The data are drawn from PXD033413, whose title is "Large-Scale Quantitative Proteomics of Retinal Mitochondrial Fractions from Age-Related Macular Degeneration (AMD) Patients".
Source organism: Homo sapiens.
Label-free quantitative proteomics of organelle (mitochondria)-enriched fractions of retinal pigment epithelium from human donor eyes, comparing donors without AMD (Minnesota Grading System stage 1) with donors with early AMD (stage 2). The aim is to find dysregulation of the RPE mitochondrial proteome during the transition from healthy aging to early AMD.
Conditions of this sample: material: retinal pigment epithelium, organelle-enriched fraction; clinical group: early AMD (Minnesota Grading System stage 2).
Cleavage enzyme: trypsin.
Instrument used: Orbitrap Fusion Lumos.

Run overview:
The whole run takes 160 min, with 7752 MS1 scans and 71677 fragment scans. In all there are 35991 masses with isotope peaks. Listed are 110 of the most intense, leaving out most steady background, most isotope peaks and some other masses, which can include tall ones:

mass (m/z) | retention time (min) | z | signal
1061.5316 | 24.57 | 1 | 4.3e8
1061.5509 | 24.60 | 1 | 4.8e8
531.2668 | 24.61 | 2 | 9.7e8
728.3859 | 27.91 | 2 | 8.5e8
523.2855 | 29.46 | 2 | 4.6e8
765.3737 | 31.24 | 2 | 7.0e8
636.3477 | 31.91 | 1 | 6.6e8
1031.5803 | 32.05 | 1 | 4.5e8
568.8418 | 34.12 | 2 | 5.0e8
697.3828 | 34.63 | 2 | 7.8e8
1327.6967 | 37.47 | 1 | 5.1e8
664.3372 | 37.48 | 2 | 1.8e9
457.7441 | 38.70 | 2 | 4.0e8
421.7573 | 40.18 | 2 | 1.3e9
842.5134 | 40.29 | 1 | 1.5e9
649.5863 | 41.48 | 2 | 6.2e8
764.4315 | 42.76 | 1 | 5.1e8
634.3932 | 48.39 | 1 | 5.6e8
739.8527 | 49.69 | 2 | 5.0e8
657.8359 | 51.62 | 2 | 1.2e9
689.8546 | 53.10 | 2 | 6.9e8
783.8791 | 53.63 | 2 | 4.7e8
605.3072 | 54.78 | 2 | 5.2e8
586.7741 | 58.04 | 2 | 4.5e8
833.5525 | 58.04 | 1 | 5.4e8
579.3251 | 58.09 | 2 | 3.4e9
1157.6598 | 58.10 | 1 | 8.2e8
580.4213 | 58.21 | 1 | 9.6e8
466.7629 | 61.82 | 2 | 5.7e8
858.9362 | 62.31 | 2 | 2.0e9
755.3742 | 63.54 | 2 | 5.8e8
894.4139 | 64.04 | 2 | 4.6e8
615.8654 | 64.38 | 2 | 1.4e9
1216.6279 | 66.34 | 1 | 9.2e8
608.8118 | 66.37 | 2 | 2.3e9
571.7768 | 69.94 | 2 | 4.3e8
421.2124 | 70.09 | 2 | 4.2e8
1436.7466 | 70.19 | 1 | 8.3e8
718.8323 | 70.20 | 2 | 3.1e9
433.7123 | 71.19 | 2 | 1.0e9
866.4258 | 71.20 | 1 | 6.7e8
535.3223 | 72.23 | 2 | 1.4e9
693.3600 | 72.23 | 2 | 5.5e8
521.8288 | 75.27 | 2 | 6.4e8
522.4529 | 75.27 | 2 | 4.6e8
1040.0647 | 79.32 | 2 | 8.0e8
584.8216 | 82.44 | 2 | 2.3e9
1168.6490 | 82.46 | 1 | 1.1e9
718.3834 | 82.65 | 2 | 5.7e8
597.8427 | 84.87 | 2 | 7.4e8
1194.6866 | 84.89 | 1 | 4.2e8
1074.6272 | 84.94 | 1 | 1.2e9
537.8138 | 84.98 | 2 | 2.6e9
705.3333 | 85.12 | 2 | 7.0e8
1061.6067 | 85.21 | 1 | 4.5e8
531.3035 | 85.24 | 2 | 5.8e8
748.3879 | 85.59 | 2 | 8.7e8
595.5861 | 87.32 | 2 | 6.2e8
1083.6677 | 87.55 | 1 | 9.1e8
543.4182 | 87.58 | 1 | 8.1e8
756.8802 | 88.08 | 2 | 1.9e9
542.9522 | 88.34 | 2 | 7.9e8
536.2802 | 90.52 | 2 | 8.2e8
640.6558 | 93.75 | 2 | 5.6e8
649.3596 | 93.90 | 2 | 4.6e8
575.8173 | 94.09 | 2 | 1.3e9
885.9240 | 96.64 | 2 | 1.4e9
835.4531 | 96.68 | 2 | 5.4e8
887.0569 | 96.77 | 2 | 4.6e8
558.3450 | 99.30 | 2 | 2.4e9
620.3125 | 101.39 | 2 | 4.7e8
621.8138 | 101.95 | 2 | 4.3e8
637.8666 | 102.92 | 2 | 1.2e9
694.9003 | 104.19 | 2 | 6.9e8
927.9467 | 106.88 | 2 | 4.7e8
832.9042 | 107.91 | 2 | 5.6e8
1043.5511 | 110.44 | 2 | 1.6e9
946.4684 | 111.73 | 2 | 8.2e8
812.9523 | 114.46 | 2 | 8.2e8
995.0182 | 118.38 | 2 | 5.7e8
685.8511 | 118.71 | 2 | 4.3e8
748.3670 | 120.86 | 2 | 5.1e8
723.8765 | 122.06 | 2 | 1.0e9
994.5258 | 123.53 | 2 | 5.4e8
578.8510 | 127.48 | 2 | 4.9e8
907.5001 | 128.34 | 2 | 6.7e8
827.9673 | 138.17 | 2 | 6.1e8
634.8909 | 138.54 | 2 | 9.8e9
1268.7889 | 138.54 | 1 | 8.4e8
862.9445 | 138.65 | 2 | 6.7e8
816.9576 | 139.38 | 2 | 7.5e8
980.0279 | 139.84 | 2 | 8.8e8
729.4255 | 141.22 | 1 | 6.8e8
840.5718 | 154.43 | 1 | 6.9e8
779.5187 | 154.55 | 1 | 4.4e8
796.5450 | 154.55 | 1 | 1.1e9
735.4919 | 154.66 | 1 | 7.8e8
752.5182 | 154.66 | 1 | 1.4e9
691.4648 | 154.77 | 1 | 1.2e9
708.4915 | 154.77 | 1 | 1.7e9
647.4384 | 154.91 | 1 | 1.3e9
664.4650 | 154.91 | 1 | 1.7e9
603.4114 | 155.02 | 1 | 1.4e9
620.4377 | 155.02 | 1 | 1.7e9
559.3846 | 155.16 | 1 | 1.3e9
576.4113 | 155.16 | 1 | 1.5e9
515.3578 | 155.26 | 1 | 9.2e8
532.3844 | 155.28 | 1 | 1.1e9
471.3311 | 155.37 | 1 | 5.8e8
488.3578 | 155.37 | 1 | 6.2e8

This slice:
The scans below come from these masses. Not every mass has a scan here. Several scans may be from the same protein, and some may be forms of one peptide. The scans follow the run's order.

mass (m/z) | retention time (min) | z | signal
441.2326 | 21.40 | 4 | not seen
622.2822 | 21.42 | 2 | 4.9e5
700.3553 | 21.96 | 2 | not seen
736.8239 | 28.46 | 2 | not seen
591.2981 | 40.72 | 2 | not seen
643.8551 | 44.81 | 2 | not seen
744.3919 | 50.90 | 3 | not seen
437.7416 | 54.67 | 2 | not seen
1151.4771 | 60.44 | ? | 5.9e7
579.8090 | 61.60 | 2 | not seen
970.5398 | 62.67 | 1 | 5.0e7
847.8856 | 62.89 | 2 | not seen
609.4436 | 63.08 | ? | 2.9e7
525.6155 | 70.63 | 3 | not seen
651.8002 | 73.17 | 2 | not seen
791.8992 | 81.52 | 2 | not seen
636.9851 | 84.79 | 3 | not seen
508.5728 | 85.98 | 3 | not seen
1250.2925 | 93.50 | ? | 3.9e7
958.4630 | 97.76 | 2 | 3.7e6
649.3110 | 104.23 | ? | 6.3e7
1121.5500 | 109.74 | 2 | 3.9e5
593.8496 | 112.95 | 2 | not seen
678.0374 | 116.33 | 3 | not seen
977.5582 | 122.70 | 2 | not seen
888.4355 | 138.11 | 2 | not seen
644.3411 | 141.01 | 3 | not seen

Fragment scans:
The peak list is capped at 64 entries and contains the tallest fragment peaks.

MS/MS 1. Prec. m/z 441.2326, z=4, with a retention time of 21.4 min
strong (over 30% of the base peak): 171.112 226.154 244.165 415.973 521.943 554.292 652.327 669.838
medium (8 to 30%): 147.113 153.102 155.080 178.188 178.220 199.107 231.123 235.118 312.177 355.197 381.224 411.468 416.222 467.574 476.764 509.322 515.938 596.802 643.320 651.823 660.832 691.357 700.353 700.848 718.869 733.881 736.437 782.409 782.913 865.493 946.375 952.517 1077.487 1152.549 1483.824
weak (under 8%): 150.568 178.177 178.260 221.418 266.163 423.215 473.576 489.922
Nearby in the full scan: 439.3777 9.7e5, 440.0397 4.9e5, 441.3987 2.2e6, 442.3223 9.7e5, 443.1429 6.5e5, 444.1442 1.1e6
Matched peaks:
- 147.113: y1+ +K
- 244.165: y2+ +P
- 381.224: y3+ +H
- 509.322: y4+ +K
- 736.437: y6+ +NL
- 865.493: y7+ +E
- 952.517: y8+ +S
- 476.764: y8++
- 669.838: y11++ +EEQ
- 733.881: y12++ +K
- 782.409: y13++ +P
- 521.943: y13+++
- 554.292: y14+++ +P
- 415.973: y14++++
- 199.107: b2+ +TP
- 691.357: b12++
- 226.154: y2-H2O+
- 596.802: y10-NH3++
- 660.832: y11-H2O++
- 171.112: a2+
- 235.118: internal-HP
- 266.163: internal-KH
- 355.197: internal-PKE
- 416.222: y14++++ M+1
- 782.913: y13++ M+1
Potential peptides: {"TPPKEEQSENLKHPK": "near certain, 99%"}
Source protein: Protein odr-4 homolog (ODR4, Q5SWX8)

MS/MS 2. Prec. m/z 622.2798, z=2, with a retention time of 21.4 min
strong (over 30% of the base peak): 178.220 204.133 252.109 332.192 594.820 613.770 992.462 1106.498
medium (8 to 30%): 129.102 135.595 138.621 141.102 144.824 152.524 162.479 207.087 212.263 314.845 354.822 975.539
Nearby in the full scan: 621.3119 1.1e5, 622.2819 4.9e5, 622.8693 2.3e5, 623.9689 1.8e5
Matched peaks:
- 204.133: y2+ +GK
- 332.192: y3+ +Q
- 992.462: y9+
- 1106.498: y10+ +N
- 252.109: b2+ +HN
- 129.102: y1-H2O+
- 613.770: p-NH3++
Potential peptides: {"HNSLEDTDQGK": "very likely, 90%"}
Source protein: BTB/POZ domain-containing protein KCTD4 (KCTD4, Q8WVF5)

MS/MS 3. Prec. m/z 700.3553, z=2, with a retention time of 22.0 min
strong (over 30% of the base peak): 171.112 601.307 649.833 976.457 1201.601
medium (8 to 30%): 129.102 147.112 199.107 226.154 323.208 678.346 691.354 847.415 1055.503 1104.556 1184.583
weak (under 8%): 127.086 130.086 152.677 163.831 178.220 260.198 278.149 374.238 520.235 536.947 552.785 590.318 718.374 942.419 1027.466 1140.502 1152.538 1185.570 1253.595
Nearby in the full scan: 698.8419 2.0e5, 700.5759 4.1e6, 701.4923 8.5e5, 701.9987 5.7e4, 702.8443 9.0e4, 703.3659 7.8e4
Against scan 1, the neutral mass is about 362.21 Da lighter. Recurring here: that scan's b2+ and y1+. Shifted by that mass, divided by the ion's charge: that scan's y6+ to 374.238 (y3+ here), y8+ to 590.318 (y5+ here), y12++ to 552.785 (y9++ here), y13++ to 601.307 (y10++ here).
Matched peaks:
- 147.112: y1+ +K
- 260.198: y2+ +L
- 374.238: y3+ +N
- 590.318: y5+ +SE
- 718.374: y6+ +Q
- 847.415: y7+ +E
- 976.457: y8+ +E
- 1104.556: y9+ +K
- 552.785: y9++
- 1201.601: y10+ +P
- 601.307: y10++
- 649.833: y11++ +P
- 199.107: b2+ +TP
- 1140.502: b10+
- 1253.595: b11+ +L
- 129.102: y1-H2O+
- 130.086: y1-NH3+
- 1184.583: y10-NH3+
- 278.149: b3-H2O+
- 171.112: a2+
- 691.354: p-H2O++
- 226.154: internal-PK
- 323.208: internal-PPK
Potential peptides: {"TPPKEEQSENLK": "near certain, 99%"}
Source protein: Protein odr-4 homolog (ODR4, Q5SWX8)

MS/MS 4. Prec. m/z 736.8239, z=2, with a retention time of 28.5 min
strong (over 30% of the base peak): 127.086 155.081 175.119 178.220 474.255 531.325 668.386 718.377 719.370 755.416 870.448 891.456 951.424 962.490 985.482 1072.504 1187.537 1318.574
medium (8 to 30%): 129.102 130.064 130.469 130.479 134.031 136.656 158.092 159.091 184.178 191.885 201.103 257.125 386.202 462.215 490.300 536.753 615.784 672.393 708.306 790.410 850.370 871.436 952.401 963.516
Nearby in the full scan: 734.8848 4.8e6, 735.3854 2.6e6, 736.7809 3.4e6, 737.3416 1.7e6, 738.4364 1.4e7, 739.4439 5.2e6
Matched peaks:
- 175.119: y1+ +R
- 531.325: y5+
- 668.386: y6+ +H
- 755.416: y7+ +S
- 870.448: y8+ +D
- 985.482: y9+ +D
- 1072.504: y10+ +S
- 536.753: y10++
- 1187.537: y11+ +D
- 1318.574: y12+ +M
- 708.306: y13++ +P
- 155.081: b2+ +GP
- 158.092: y1-NH3+
- 127.086: a2+
Potential peptides: {"GPMDSDDSHGSVLR": "near certain, 99%"}
Source protein: ATP-dependent (S)-NAD(P)H-hydrate dehydratase (NAXD, Q8IW45)

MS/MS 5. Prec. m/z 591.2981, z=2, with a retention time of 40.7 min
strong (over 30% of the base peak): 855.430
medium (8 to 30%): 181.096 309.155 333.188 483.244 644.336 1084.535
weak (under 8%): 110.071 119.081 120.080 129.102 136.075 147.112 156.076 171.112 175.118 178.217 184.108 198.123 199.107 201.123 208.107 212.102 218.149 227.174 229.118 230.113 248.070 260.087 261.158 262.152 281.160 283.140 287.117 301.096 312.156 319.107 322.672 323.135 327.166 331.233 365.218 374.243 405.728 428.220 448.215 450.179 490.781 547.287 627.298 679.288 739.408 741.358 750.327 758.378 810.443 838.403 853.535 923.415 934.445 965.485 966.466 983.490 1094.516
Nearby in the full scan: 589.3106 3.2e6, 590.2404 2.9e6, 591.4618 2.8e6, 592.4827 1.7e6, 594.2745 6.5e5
Matched peaks:
- 175.118: y1+ +R
- 262.152: y2+ +S
- 333.188: y3+ +A
- 448.215: y4+ +D
- 547.287: y5+ +V
- 644.336: y6+ +P
- 322.672: y6++
- 758.378: y7+ +N
- 855.430: y8+ +P
- 428.220: y8++
- 983.490: y9+ +Q
- 1084.535: y10+ +T
- 199.107: b2+ +PT
- 327.166: b3+ +Q
- 741.358: y7-NH3+
- 838.403: y8-NH3+
- 965.485: y9-H2O+
- 966.466: y9-NH3+
- 483.244: y9-H2O++
- 181.096: b2-H2O+
- 309.155: b3-H2O+
- 171.112: a2+
- 184.108: internal-PN-CO
- 212.102: internal-PN
- 230.113: internal-TQ
- 312.156: internal-PVD
Potential peptides: {"PTQPNPVDASR": "near certain, 99%"}
Source protein: ER membrane protein complex subunit 1 (EMC1, Q8N766)

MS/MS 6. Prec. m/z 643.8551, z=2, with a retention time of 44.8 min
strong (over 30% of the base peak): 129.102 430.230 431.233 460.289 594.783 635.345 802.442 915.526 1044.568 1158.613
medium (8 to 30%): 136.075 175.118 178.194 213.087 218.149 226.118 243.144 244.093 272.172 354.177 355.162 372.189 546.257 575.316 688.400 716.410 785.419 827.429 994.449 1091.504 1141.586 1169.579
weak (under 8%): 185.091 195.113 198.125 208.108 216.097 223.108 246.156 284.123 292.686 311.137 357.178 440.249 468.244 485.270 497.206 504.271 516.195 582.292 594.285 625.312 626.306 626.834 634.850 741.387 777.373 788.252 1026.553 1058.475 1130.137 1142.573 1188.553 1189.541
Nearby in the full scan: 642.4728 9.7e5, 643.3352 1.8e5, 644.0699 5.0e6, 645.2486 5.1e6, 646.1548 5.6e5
Matched peaks:
- 175.118: y1+ +R
- 246.156: y2+ +A
- 460.289: y4+ +TL
- 575.316: y5+ +D
- 688.400: y6+ +I
- 802.442: y7+ +N
- 915.526: y8+ +I
- 1044.568: y9+ +E
- 1158.613: y10+ +N
- 243.144: b2+ +KN
- 372.189: b3+ +E
- 485.270: b4+ +I
- 827.429: b7+ +NID
- 785.419: y7-NH3+
- 1026.553: y9-H2O+
- 1141.586: y10-NH3+
- 226.118: b2-NH3+
- 354.177: b3-H2O+
- 355.162: b3-NH3+
- 468.244: b4-NH3+
- 582.292: b5-NH3+
- 634.850: p-H2O++
- 635.345: p-NH3++
- 216.097: internal-NE-CO
- 244.093: internal-NE
- 357.178: internal-NEI
Potential peptides: {"KNEINIDTLAR": "near certain, 99%"}
Source protein: ER membrane protein complex subunit 1 (EMC1, Q8N766)

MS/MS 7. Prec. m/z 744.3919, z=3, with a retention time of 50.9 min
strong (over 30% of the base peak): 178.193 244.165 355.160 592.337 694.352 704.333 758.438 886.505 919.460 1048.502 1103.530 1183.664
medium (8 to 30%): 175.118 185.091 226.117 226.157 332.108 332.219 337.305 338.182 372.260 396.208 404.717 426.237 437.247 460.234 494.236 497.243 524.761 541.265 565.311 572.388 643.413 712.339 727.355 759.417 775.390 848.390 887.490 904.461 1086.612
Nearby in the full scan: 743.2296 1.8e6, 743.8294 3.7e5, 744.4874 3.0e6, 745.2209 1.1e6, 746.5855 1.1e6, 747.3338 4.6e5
Matched peaks:
- 244.165: y2+ +PK
- 372.260: y3+ +K
- 643.413: y6+ +ASL
- 758.438: y7+ +D
- 886.505: y8+ +Q
- 1086.612: y10+ +SL
- 1183.664: y11+ +P
- 592.337: y11++
- 338.182: b3+ +SIH
- 437.247: b4+ +V
- 565.311: b5+ +Q
- 694.352: b6+ +E
- 396.208: b7++ +P
- 919.460: b8+ +Q
- 460.234: b8++
- 1048.502: b9+ +E
- 524.761: b9++
- 226.157: y2-H2O+
- 185.091: internal-PS
- 226.117: internal-PQ
- 355.160: internal-QEP
- 426.237: internal-PSLQ
- 494.236: internal-HVQE
- 541.265: internal-PSLQD
Potential peptides: {"SIHVQEPQEPSLQDASLKPK": "near certain, 99%"}
Source protein: Bridge-like lipid transfer protein family member 1 (BLTP1, Q2LD37)

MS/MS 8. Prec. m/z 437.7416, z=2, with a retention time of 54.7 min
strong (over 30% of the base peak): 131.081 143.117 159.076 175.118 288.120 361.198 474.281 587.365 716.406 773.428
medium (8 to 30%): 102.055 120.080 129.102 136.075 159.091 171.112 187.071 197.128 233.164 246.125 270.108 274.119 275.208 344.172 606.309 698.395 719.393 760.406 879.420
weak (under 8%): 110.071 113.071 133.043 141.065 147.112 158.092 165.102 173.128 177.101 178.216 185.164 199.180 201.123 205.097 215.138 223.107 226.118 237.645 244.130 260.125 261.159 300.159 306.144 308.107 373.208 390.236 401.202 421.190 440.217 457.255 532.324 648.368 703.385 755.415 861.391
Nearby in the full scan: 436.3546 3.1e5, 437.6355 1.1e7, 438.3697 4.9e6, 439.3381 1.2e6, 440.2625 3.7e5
Matched peaks:
- 175.118: y1+ +R
- 361.198: y2+ +W
- 474.281: y3+ +L
- 587.365: y4+ +I
- 716.406: y5+ +E
- 773.428: y6+ +G
- 159.076: b2+ +TG
- 288.120: b3+ +E
- 401.202: b4+ +I
- 158.092: y1-NH3+
- 344.172: y2-NH3+
- 457.255: y3-NH3+
- 698.395: y5-H2O+
- 755.415: y6-H2O+
- 141.065: b2-H2O+
- 270.108: b3-H2O+
- 131.081: a2+
- 260.125: a3+
- 373.208: a4+
- 187.071: internal-GE
- 102.055: Imm-E
- 159.091: Imm-W
Potential peptides: {"TGEILWR": "near certain, 99%"}
Source protein: ER membrane protein complex subunit 1 (EMC1, Q8N766)
Probably mixed in: AVLFC(+57.02)LSEDKK, 3+, precursor 437.23. Ions: y1+ 147.112, b2+ 171.112, y2+ 275.208, y3+ 390.236, y5+ 606.309, y6+ 719.393, y7+ 879.420

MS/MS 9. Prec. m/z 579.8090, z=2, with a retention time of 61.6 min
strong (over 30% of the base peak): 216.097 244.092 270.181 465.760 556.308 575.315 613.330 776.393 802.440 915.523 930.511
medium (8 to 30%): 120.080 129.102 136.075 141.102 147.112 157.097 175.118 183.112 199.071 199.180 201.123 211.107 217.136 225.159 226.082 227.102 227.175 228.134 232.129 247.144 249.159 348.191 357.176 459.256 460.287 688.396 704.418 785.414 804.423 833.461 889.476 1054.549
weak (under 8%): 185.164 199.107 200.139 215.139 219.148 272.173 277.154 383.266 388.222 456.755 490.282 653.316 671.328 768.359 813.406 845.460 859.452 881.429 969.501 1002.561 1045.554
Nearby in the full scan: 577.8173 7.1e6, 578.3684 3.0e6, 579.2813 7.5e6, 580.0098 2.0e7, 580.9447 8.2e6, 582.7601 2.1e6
Compared with scan 6, the neutral mass is about 128.09 Da lighter. The peaks in common include that scan's y1+, y4+, y5+, y6+, y7+ and y8+. Moved by the same mass: that scan's b3+ to 244.092 (b2+ here), b4+ to 357.176 (b3+ here).
Matched peaks:
- 175.118: y1+ +R
- 460.287: y4+ +TLA
- 575.315: y5+ +D
- 688.396: y6+ +I
- 802.440: y7+ +N
- 915.523: y8+ +I
- 244.092: b2+ +NE
- 357.176: b3+ +I
- 785.414: y7-NH3+
- 226.082: b2-H2O+
- 216.097: a2+
Potential peptides: {"NEINIDTLAR": "near certain, 99%"}
Source protein: ER membrane protein complex subunit 1 (EMC1, Q8N766)

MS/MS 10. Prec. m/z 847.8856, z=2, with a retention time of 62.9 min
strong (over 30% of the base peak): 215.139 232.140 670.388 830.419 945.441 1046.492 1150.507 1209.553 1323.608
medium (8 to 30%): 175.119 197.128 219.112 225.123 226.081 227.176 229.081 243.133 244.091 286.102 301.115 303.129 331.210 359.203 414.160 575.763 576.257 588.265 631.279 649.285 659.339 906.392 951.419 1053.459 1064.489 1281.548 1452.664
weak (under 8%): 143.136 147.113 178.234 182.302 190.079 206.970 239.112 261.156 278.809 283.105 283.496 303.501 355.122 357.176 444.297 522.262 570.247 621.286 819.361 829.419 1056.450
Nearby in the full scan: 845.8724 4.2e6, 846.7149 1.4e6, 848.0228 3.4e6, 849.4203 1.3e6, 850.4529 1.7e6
Matched peaks:
- 175.119: y1+ +R
- 232.140: y2+ +G
- 331.210: y3+ +V
- 444.297: y4+ +L
- 670.388: y6+ +PE
- 830.419: y7+ +C(+57.02)
- 945.441: y8+ +D
- 1046.492: y9+ +T
- 1209.553: y10+ +Y
- 1323.608: y11+ +N
- 1452.664: y12+ +E
- 243.133: b2+ +EL
- 649.285: b5+ +ENY
- 225.123: b2-H2O+
- 631.279: b5-H2O+
- 215.139: a2+
- 621.286: a5+
- 226.081: internal-EN-H2O
- 244.091: internal-EN
- 357.176: internal-LEN
Potential peptides: {"ELENYTDC(+57.02)PELVGR": "near certain, 99%"}
Source protein: Guanine nucleotide exchange factor DBS (MCF2L, O15068)

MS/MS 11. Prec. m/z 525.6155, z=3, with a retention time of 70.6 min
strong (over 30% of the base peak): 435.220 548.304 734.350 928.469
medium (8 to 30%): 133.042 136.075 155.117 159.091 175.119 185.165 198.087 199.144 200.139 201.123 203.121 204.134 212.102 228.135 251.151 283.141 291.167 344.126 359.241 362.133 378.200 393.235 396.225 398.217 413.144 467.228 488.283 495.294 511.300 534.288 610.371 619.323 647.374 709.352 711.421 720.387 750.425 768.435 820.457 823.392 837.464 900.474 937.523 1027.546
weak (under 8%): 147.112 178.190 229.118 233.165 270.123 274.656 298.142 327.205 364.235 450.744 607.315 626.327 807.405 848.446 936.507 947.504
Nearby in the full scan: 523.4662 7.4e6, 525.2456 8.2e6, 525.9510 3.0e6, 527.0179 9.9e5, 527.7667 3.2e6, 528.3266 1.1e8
Matched peaks:
- 147.112: y1+ +K
- 204.134: y2+ +G
- 291.167: y3+ +S
- 378.200: y4+ +S
- 435.220: y5+ +G
- 548.304: y6+ +L
- 274.656: y6++
- 647.374: y7+ +V
- 807.405: y8+ +C(+57.02)
- 398.217: b3+ +FIH
- 511.300: b4+ +L
- 610.371: b5+ +V
- 711.421: b6+ +T
- 768.435: b7+ +G
- 928.469: b8+ +C(+57.02)
- 1027.546: b9+ +V
- 750.425: b7-H2O+
- 233.165: a2+
- 900.474: a8+
- 201.123: internal-VT
- 251.151: internal-IH
- 364.235: internal-IHL
- 133.042: Imm-C(cam)
Potential peptides: {"FIHLVTGC(+57.02)VLGSSGK": "near certain, 99%"}
Source protein: Protein O-mannosyl-transferase 2 (POMT2, Q9UKY4)

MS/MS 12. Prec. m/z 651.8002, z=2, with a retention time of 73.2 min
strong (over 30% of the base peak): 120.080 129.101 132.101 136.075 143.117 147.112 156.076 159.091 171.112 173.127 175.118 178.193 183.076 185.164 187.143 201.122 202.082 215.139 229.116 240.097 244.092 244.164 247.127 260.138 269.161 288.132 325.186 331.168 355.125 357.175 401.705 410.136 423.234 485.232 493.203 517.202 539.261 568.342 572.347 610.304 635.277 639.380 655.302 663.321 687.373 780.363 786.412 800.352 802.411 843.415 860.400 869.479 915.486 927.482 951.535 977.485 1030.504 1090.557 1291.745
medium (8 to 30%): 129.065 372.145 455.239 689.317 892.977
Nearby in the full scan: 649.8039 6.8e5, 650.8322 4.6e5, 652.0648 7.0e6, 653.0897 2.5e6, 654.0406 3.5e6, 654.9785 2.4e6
Matched peaks:
- 132.101: y1+ +I
- 247.127: y2+ +D
- 288.132: b2+ +TW
- 517.202: b4+ +ND
- 800.352: b7+ +PSV
- 229.116: y2-H2O+
- 357.175: y3-H2O+
- 485.232: y4-H2O+
- 260.138: a2+
- 655.302: internal-PSVQQD
- 159.091: Imm-W
Potential peptides: {"TWNDPSVQQDI": "near certain, 99%"}
Source protein: Endoplasmic reticulum chaperone BiP (HSPA5, P11021)

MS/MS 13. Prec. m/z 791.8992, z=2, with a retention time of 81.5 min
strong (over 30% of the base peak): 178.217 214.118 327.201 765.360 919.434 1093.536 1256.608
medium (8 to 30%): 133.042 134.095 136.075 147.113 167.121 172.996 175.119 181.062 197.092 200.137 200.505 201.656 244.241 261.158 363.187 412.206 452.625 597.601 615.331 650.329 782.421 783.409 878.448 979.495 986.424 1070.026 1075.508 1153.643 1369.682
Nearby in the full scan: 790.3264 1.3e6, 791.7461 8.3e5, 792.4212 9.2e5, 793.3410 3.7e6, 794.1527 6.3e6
Matched peaks:
- 147.113: y1+ +K
- 363.187: y3+ +TD
- 650.329: y6+ +SSI
- 765.360: y7+ +D
- 878.448: y8+ +L
- 979.495: y9+ +T
- 1093.536: y10+ +N
- 1256.608: y11+ +Y
- 1369.682: y12+ +L
- 214.118: b2+ +VN
- 327.201: b3+ +L
- 197.092: b2-NH3+
- 136.075: Imm-Y
Potential peptides: {"VNLYNTLDSSITDK": "near certain, 99%"}
Source protein: Bridge-like lipid transfer protein family member 1 (BLTP1, Q2LD37)

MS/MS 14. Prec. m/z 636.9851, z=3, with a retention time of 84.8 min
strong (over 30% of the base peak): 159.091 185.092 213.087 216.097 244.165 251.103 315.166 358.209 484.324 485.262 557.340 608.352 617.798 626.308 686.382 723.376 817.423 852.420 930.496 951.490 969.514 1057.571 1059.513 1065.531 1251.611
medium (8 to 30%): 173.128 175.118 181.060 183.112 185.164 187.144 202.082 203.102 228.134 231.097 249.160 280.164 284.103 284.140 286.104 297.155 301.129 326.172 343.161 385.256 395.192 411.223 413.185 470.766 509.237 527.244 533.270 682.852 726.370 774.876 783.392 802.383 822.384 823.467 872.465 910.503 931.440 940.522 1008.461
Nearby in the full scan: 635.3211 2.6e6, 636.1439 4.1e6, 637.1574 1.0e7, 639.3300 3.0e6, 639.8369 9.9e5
Matched peaks:
- 244.165: y2+ +PK
- 358.209: y3+ +N
- 608.352: y5+ +HI
- 723.376: y6+ +D
- 852.420: y7+ +E
- 951.490: y8+ +V
- 1065.531: y9+ +N
- 533.270: y9++
- 1251.611: y10+ +W
- 626.308: y10++
- 682.852: y11++ +I
- 726.370: y12++ +S
- 783.392: y13++ +N
- 231.097: b2+ +ET
- 617.798: y10-NH3++
- 774.876: y13-NH3++
- 213.087: b2-H2O+
- 326.172: b3-H2O+
- 527.244: b5-H2O+
- 203.102: a2+
- 202.082: internal-NS
- 228.134: internal-LN
- 297.155: internal-LNS-H2O
- 301.129: internal-WN
- 315.166: internal-LNS
- 343.161: internal-NVE
- 159.091: Imm-W
Potential peptides: {"ETLNSIWNVEDHINPK": "near certain, 99%"}
Source protein: Protein O-mannosyl-transferase 2 (POMT2, Q9UKY4)

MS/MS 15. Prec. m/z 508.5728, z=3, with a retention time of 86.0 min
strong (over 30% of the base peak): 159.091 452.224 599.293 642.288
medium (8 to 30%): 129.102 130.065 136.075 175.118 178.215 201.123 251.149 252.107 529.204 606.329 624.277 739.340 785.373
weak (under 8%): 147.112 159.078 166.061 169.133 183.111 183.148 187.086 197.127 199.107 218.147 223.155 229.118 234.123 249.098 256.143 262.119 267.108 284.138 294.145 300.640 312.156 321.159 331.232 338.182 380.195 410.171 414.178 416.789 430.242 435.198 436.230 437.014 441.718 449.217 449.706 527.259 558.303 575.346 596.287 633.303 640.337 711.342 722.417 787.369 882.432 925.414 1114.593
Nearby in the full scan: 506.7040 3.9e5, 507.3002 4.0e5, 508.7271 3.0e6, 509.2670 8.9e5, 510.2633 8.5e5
Matched peaks:
- 175.118: y1+ +R
- 338.182: y2+ +Y
- 452.224: y3+ +N
- 599.293: y4+ +F
- 785.373: y5+ +W
- 882.432: y6+ +P
- 441.718: y6++
- 251.149: b2+ +IH
- 380.195: b3+ +E
- 527.259: b4+ +F
- 642.288: b5+ +D
- 739.340: b6+ +P
- 925.414: b7+ +W
- 321.159: y2-NH3+
- 435.198: y3-NH3+
- 624.277: b5-H2O+
- 223.155: a2+
- 711.342: a6+
- 234.123: internal-FN-CO
- 249.098: internal-HE-H2O
- 256.143: internal-PW-CO
- 262.119: internal-FN
- 267.108: internal-HE
- 284.138: internal-PW
- 414.178: internal-HEF
- 529.204: internal-HEFD
- 136.075: Imm-Y
- 159.091: Imm-W
Potential peptides: {"IHEFDPWFNYR": "near certain, 99%"}
Source protein: Dolichyl-diphosphooligosaccharide--protein glycosyltransferase subunit STT3B (STT3B, Q8TCJ2)

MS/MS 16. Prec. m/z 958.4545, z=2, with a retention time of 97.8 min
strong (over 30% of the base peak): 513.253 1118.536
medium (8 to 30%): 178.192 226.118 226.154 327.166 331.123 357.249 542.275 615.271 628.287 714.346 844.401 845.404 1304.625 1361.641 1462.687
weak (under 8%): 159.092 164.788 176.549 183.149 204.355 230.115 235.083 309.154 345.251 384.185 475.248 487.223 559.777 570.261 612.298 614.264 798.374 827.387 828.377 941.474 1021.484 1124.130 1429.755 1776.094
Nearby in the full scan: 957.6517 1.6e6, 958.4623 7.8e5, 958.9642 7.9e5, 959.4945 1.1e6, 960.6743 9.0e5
Matched peaks:
- 513.253: y4+
- 1021.484: y8+
- 1118.536: y9+ +P
- 559.777: y9++
- 1304.625: y10+ +W
- 1361.641: y11+ +G
- 1462.687: y12+ +T
- 844.401: y14++ +PQ
- 612.298: b6+
- 798.374: b7+ +W
- 226.118: internal-PQ
- 230.115: internal-QT
- 309.154: internal-PQT-H2O
- 327.166: internal-PQT
- 384.185: internal-PQTG
- 159.092: Imm-W
Potential peptides: {"IDPQTGWPFFVDHNSR": "near certain, 99%"}
Source protein: BAG family molecular chaperone regulator 3 (BAG3, O95817)

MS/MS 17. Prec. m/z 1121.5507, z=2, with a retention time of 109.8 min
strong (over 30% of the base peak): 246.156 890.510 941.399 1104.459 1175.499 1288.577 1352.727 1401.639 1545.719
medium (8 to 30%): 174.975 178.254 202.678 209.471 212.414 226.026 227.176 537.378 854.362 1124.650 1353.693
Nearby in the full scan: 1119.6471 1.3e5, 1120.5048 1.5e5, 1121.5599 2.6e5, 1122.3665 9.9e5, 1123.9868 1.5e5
Matched peaks:
- 246.156: y2+ +AR
- 854.362: y8+
- 941.399: y9+ +S
- 1104.459: y10+ +Y
- 1175.499: y11+ +A
- 1288.577: y12+ +L
- 1545.719: y15+ +GSL
- 227.176: b2+ +LL
Potential peptides: {"LLLNNEGSLLAYSGYGDTDAR": "very likely, 90%"}
Source protein: Ragulator complex protein LAMTOR2 (LAMTOR2, Q9Y2Q5)

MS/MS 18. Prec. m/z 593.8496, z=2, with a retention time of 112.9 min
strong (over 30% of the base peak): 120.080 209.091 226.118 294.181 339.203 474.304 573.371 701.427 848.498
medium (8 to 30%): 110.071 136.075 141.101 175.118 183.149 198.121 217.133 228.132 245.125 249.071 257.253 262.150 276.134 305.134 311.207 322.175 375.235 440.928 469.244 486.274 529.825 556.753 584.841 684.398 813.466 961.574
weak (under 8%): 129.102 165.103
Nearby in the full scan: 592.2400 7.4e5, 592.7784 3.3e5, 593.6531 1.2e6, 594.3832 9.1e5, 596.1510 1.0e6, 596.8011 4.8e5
Matched peaks:
- 175.118: y1+ +R
- 375.235: y3+ +SI
- 701.427: y6+ +TPK
- 848.498: y7+ +F
- 961.574: y8+ +L
- 529.825: y9++ +P
- 226.118: b3+ +GAP
- 339.203: b4+ +L
- 486.274: b5+ +F
- 684.398: y6-NH3+
- 198.121: a3+
- 311.207: a4+
- 584.841: p-H2O++
- 120.080: Imm-F
Potential peptides: {"GAPLFTPKSIR": "likely, 70%"}

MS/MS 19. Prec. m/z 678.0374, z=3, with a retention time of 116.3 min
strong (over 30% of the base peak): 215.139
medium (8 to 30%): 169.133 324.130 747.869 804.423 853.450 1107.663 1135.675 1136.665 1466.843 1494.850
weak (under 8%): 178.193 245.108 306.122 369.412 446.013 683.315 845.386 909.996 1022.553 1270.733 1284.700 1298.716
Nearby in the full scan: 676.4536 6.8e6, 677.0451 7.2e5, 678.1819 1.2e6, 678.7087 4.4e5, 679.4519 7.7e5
Matched peaks:
- 215.139: y2+ +PV
- 324.130: b3+ +EGH
- 683.315: b6+ +PVY
- 747.869: b13++
- 804.423: b14++ +I
- 1107.663: y10-NH3+
- 306.122: b3-H2O+
Potential peptides: {"EGHPVYPQLRPGYIPIPV": "very likely, 90%"}
Source protein: BAG family molecular chaperone regulator 3 (BAG3, O95817)

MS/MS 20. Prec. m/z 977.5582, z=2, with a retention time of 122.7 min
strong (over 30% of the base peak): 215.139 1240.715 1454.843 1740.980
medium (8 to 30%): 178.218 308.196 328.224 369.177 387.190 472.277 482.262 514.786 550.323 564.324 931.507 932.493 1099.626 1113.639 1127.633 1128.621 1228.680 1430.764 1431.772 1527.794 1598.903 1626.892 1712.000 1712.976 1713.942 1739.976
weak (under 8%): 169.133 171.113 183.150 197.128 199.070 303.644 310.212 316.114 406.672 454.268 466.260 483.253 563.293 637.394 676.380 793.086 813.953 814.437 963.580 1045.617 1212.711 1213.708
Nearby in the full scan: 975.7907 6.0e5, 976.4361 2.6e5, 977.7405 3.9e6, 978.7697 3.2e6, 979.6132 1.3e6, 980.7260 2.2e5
Matched peaks:
- 215.139: y2+ +PV
- 328.224: y3+ +L
- 1454.843: y13+
- 171.113: b2+ +GL
- 387.190: b4+ +ES
- 1430.764: b13+
- 1626.892: b15+ +PV
- 813.953: b15++
- 1739.976: b16+ +L
- 197.128: y2-H2O+
- 310.212: y3-H2O+
- 369.177: b4-H2O+
- 482.262: b5-H2O+
- 1598.903: a15+
- 308.196: internal-LPP
- 1431.772: b13+ M+1
- 1740.980: b16+ M+1
Potential peptides: {"GLESLPPLRPQQNPVLPV": "very likely, 90%"}
Source protein: Methionine--tRNA ligase, cytoplasmic (MARS1, P56192)

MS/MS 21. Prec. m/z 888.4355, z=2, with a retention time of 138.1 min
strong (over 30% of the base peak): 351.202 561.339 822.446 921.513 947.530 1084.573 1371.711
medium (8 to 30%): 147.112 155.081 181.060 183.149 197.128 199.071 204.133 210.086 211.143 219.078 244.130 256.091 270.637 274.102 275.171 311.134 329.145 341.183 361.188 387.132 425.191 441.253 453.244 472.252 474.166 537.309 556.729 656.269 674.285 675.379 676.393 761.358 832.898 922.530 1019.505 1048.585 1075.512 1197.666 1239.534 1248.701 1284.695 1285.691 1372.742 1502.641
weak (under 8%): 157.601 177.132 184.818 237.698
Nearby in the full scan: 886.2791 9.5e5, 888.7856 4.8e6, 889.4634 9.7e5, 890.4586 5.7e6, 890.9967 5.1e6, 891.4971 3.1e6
Matched peaks:
- 147.112: y1+ +K
- 204.133: y2+ +G
- 351.202: y3+ +F
- 561.339: y5+ +PI
- 675.379: y6+ +N
- 822.446: y7+ +F
- 921.513: y8+ +V
- 1084.573: y9+ +Y
- 1197.666: y10+ +L
- 1284.695: y11+ +S
- 1371.711: y12+ +S
- 274.102: b3+ +ESG
- 199.071: b2-H2O+
- 256.091: b3-H2O+
- 387.132: b4-H2O+
- 474.166: b5-H2O+
- 674.285: b7-H2O+
- 183.149: internal-PI-CO
- 211.143: internal-PI
- 219.078: internal-MS
- 472.252: internal-FNPI
- 1285.691: y11+ M+1
Potential peptides: {"ESGMSSLYVFNPIFGK": "near certain, 99%"}
Source protein: ER membrane protein complex subunit 1 (EMC1, Q8N766)

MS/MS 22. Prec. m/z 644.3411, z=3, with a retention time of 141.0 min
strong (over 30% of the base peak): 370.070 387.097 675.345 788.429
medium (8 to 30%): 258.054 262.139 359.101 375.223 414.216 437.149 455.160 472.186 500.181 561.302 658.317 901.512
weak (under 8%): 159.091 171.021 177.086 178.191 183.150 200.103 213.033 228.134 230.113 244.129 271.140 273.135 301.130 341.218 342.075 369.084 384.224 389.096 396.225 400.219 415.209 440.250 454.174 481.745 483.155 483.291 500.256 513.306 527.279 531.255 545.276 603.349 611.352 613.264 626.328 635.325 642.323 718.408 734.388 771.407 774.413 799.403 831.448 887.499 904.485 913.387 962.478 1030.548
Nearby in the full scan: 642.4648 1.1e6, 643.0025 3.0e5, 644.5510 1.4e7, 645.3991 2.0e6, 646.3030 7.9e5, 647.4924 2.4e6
Matched peaks:
- 177.086: y2+ +AS
- 200.103: b2+ +AQ
- 271.140: b3+ +A
- 384.224: b4+ +L
- 483.291: b5+ +V
- 611.352: b6+ +Q
- 774.413: b7+ +Y
- 887.499: b8+ +L
- 230.113: y3-H2O+
Potential peptides: {"AQALVQYLEEPLTQVAAS": "very likely, 90%"}
Source protein: Ragulator complex protein LAMTOR2 (LAMTOR2, Q9Y2Q5)

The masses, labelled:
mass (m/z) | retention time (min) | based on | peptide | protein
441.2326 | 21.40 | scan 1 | TPPKEEQSENLKHPK | ODR4
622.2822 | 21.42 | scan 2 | HNSLEDTDQGK | KCTD4
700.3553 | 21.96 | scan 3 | TPPKEEQSENLK | ODR4
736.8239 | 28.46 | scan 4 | GPMDSDDSHGSVLR | NAXD
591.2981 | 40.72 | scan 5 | PTQPNPVDASR | EMC1
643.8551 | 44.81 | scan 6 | KNEINIDTLAR | EMC1
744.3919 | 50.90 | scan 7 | SIHVQEPQEPSLQDASLKPK | BLTP1
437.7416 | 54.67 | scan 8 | TGEILWR | EMC1
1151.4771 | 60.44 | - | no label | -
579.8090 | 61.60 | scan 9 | NEINIDTLAR | EMC1
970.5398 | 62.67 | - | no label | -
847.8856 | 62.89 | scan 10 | ELENYTDC(+57.02)PELVGR | MCF2L
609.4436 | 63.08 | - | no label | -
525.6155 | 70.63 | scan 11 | FIHLVTGC(+57.02)VLGSSGK | POMT2
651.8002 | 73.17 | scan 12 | TWNDPSVQQDI | HSPA5
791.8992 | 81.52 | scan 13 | VNLYNTLDSSITDK | BLTP1
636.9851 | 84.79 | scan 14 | ETLNSIWNVEDHINPK | POMT2
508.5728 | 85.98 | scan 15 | IHEFDPWFNYR | STT3B
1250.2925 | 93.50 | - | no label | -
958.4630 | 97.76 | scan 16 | IDPQTGWPFFVDHNSR | BAG3
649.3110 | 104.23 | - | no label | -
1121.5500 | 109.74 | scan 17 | LLLNNEGSLLAYSGYGDTDAR | LAMTOR2
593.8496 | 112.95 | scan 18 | GAPLFTPKSIR (uncertain) | -
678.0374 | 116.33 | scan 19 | EGHPVYPQLRPGYIPIPV | BAG3
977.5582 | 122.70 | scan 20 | GLESLPPLRPQQNPVLPV | MARS1
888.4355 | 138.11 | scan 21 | ESGMSSLYVFNPIFGK | EMC1
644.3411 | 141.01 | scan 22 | AQALVQYLEEPLTQVAAS | LAMTOR2

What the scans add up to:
- Scans 1 and 3: 2 peptides of Protein odr-4 homolog (ODR4, Q5SWX8). These scans cover residues 47-61 of its 454 residues.
- Scans 5, 6, 8, 9 and 21: 5 peptides of ER membrane protein complex subunit 1 (EMC1, Q8N766). These scans cover residues 70-76, 278-288, 517-527 and 595-610 of its 993 residues.
- Scans 7 and 13: 2 peptides of Bridge-like lipid transfer protein family member 1 (BLTP1, Q2LD37). These scans cover residues 4530-4543 and 4821-4840 of its 5005 residues.
- Scans 11 and 14: 2 peptides of Protein O-mannosyl-transferase 2 (POMT2, Q9UKY4). These scans cover residues 476-490 and 510-525 of its 750 residues.
- Scans 16 and 19: 2 peptides of BAG family molecular chaperone regulator 3 (BAG3, O95817). These scans cover residues 30-45 and 81-98 of its 575 residues.
- Scans 17 and 22: 2 peptides of Ragulator complex protein LAMTOR2 (LAMTOR2, Q9Y2Q5). These scans cover residues 23-43 and 108-125 of its 125 residues.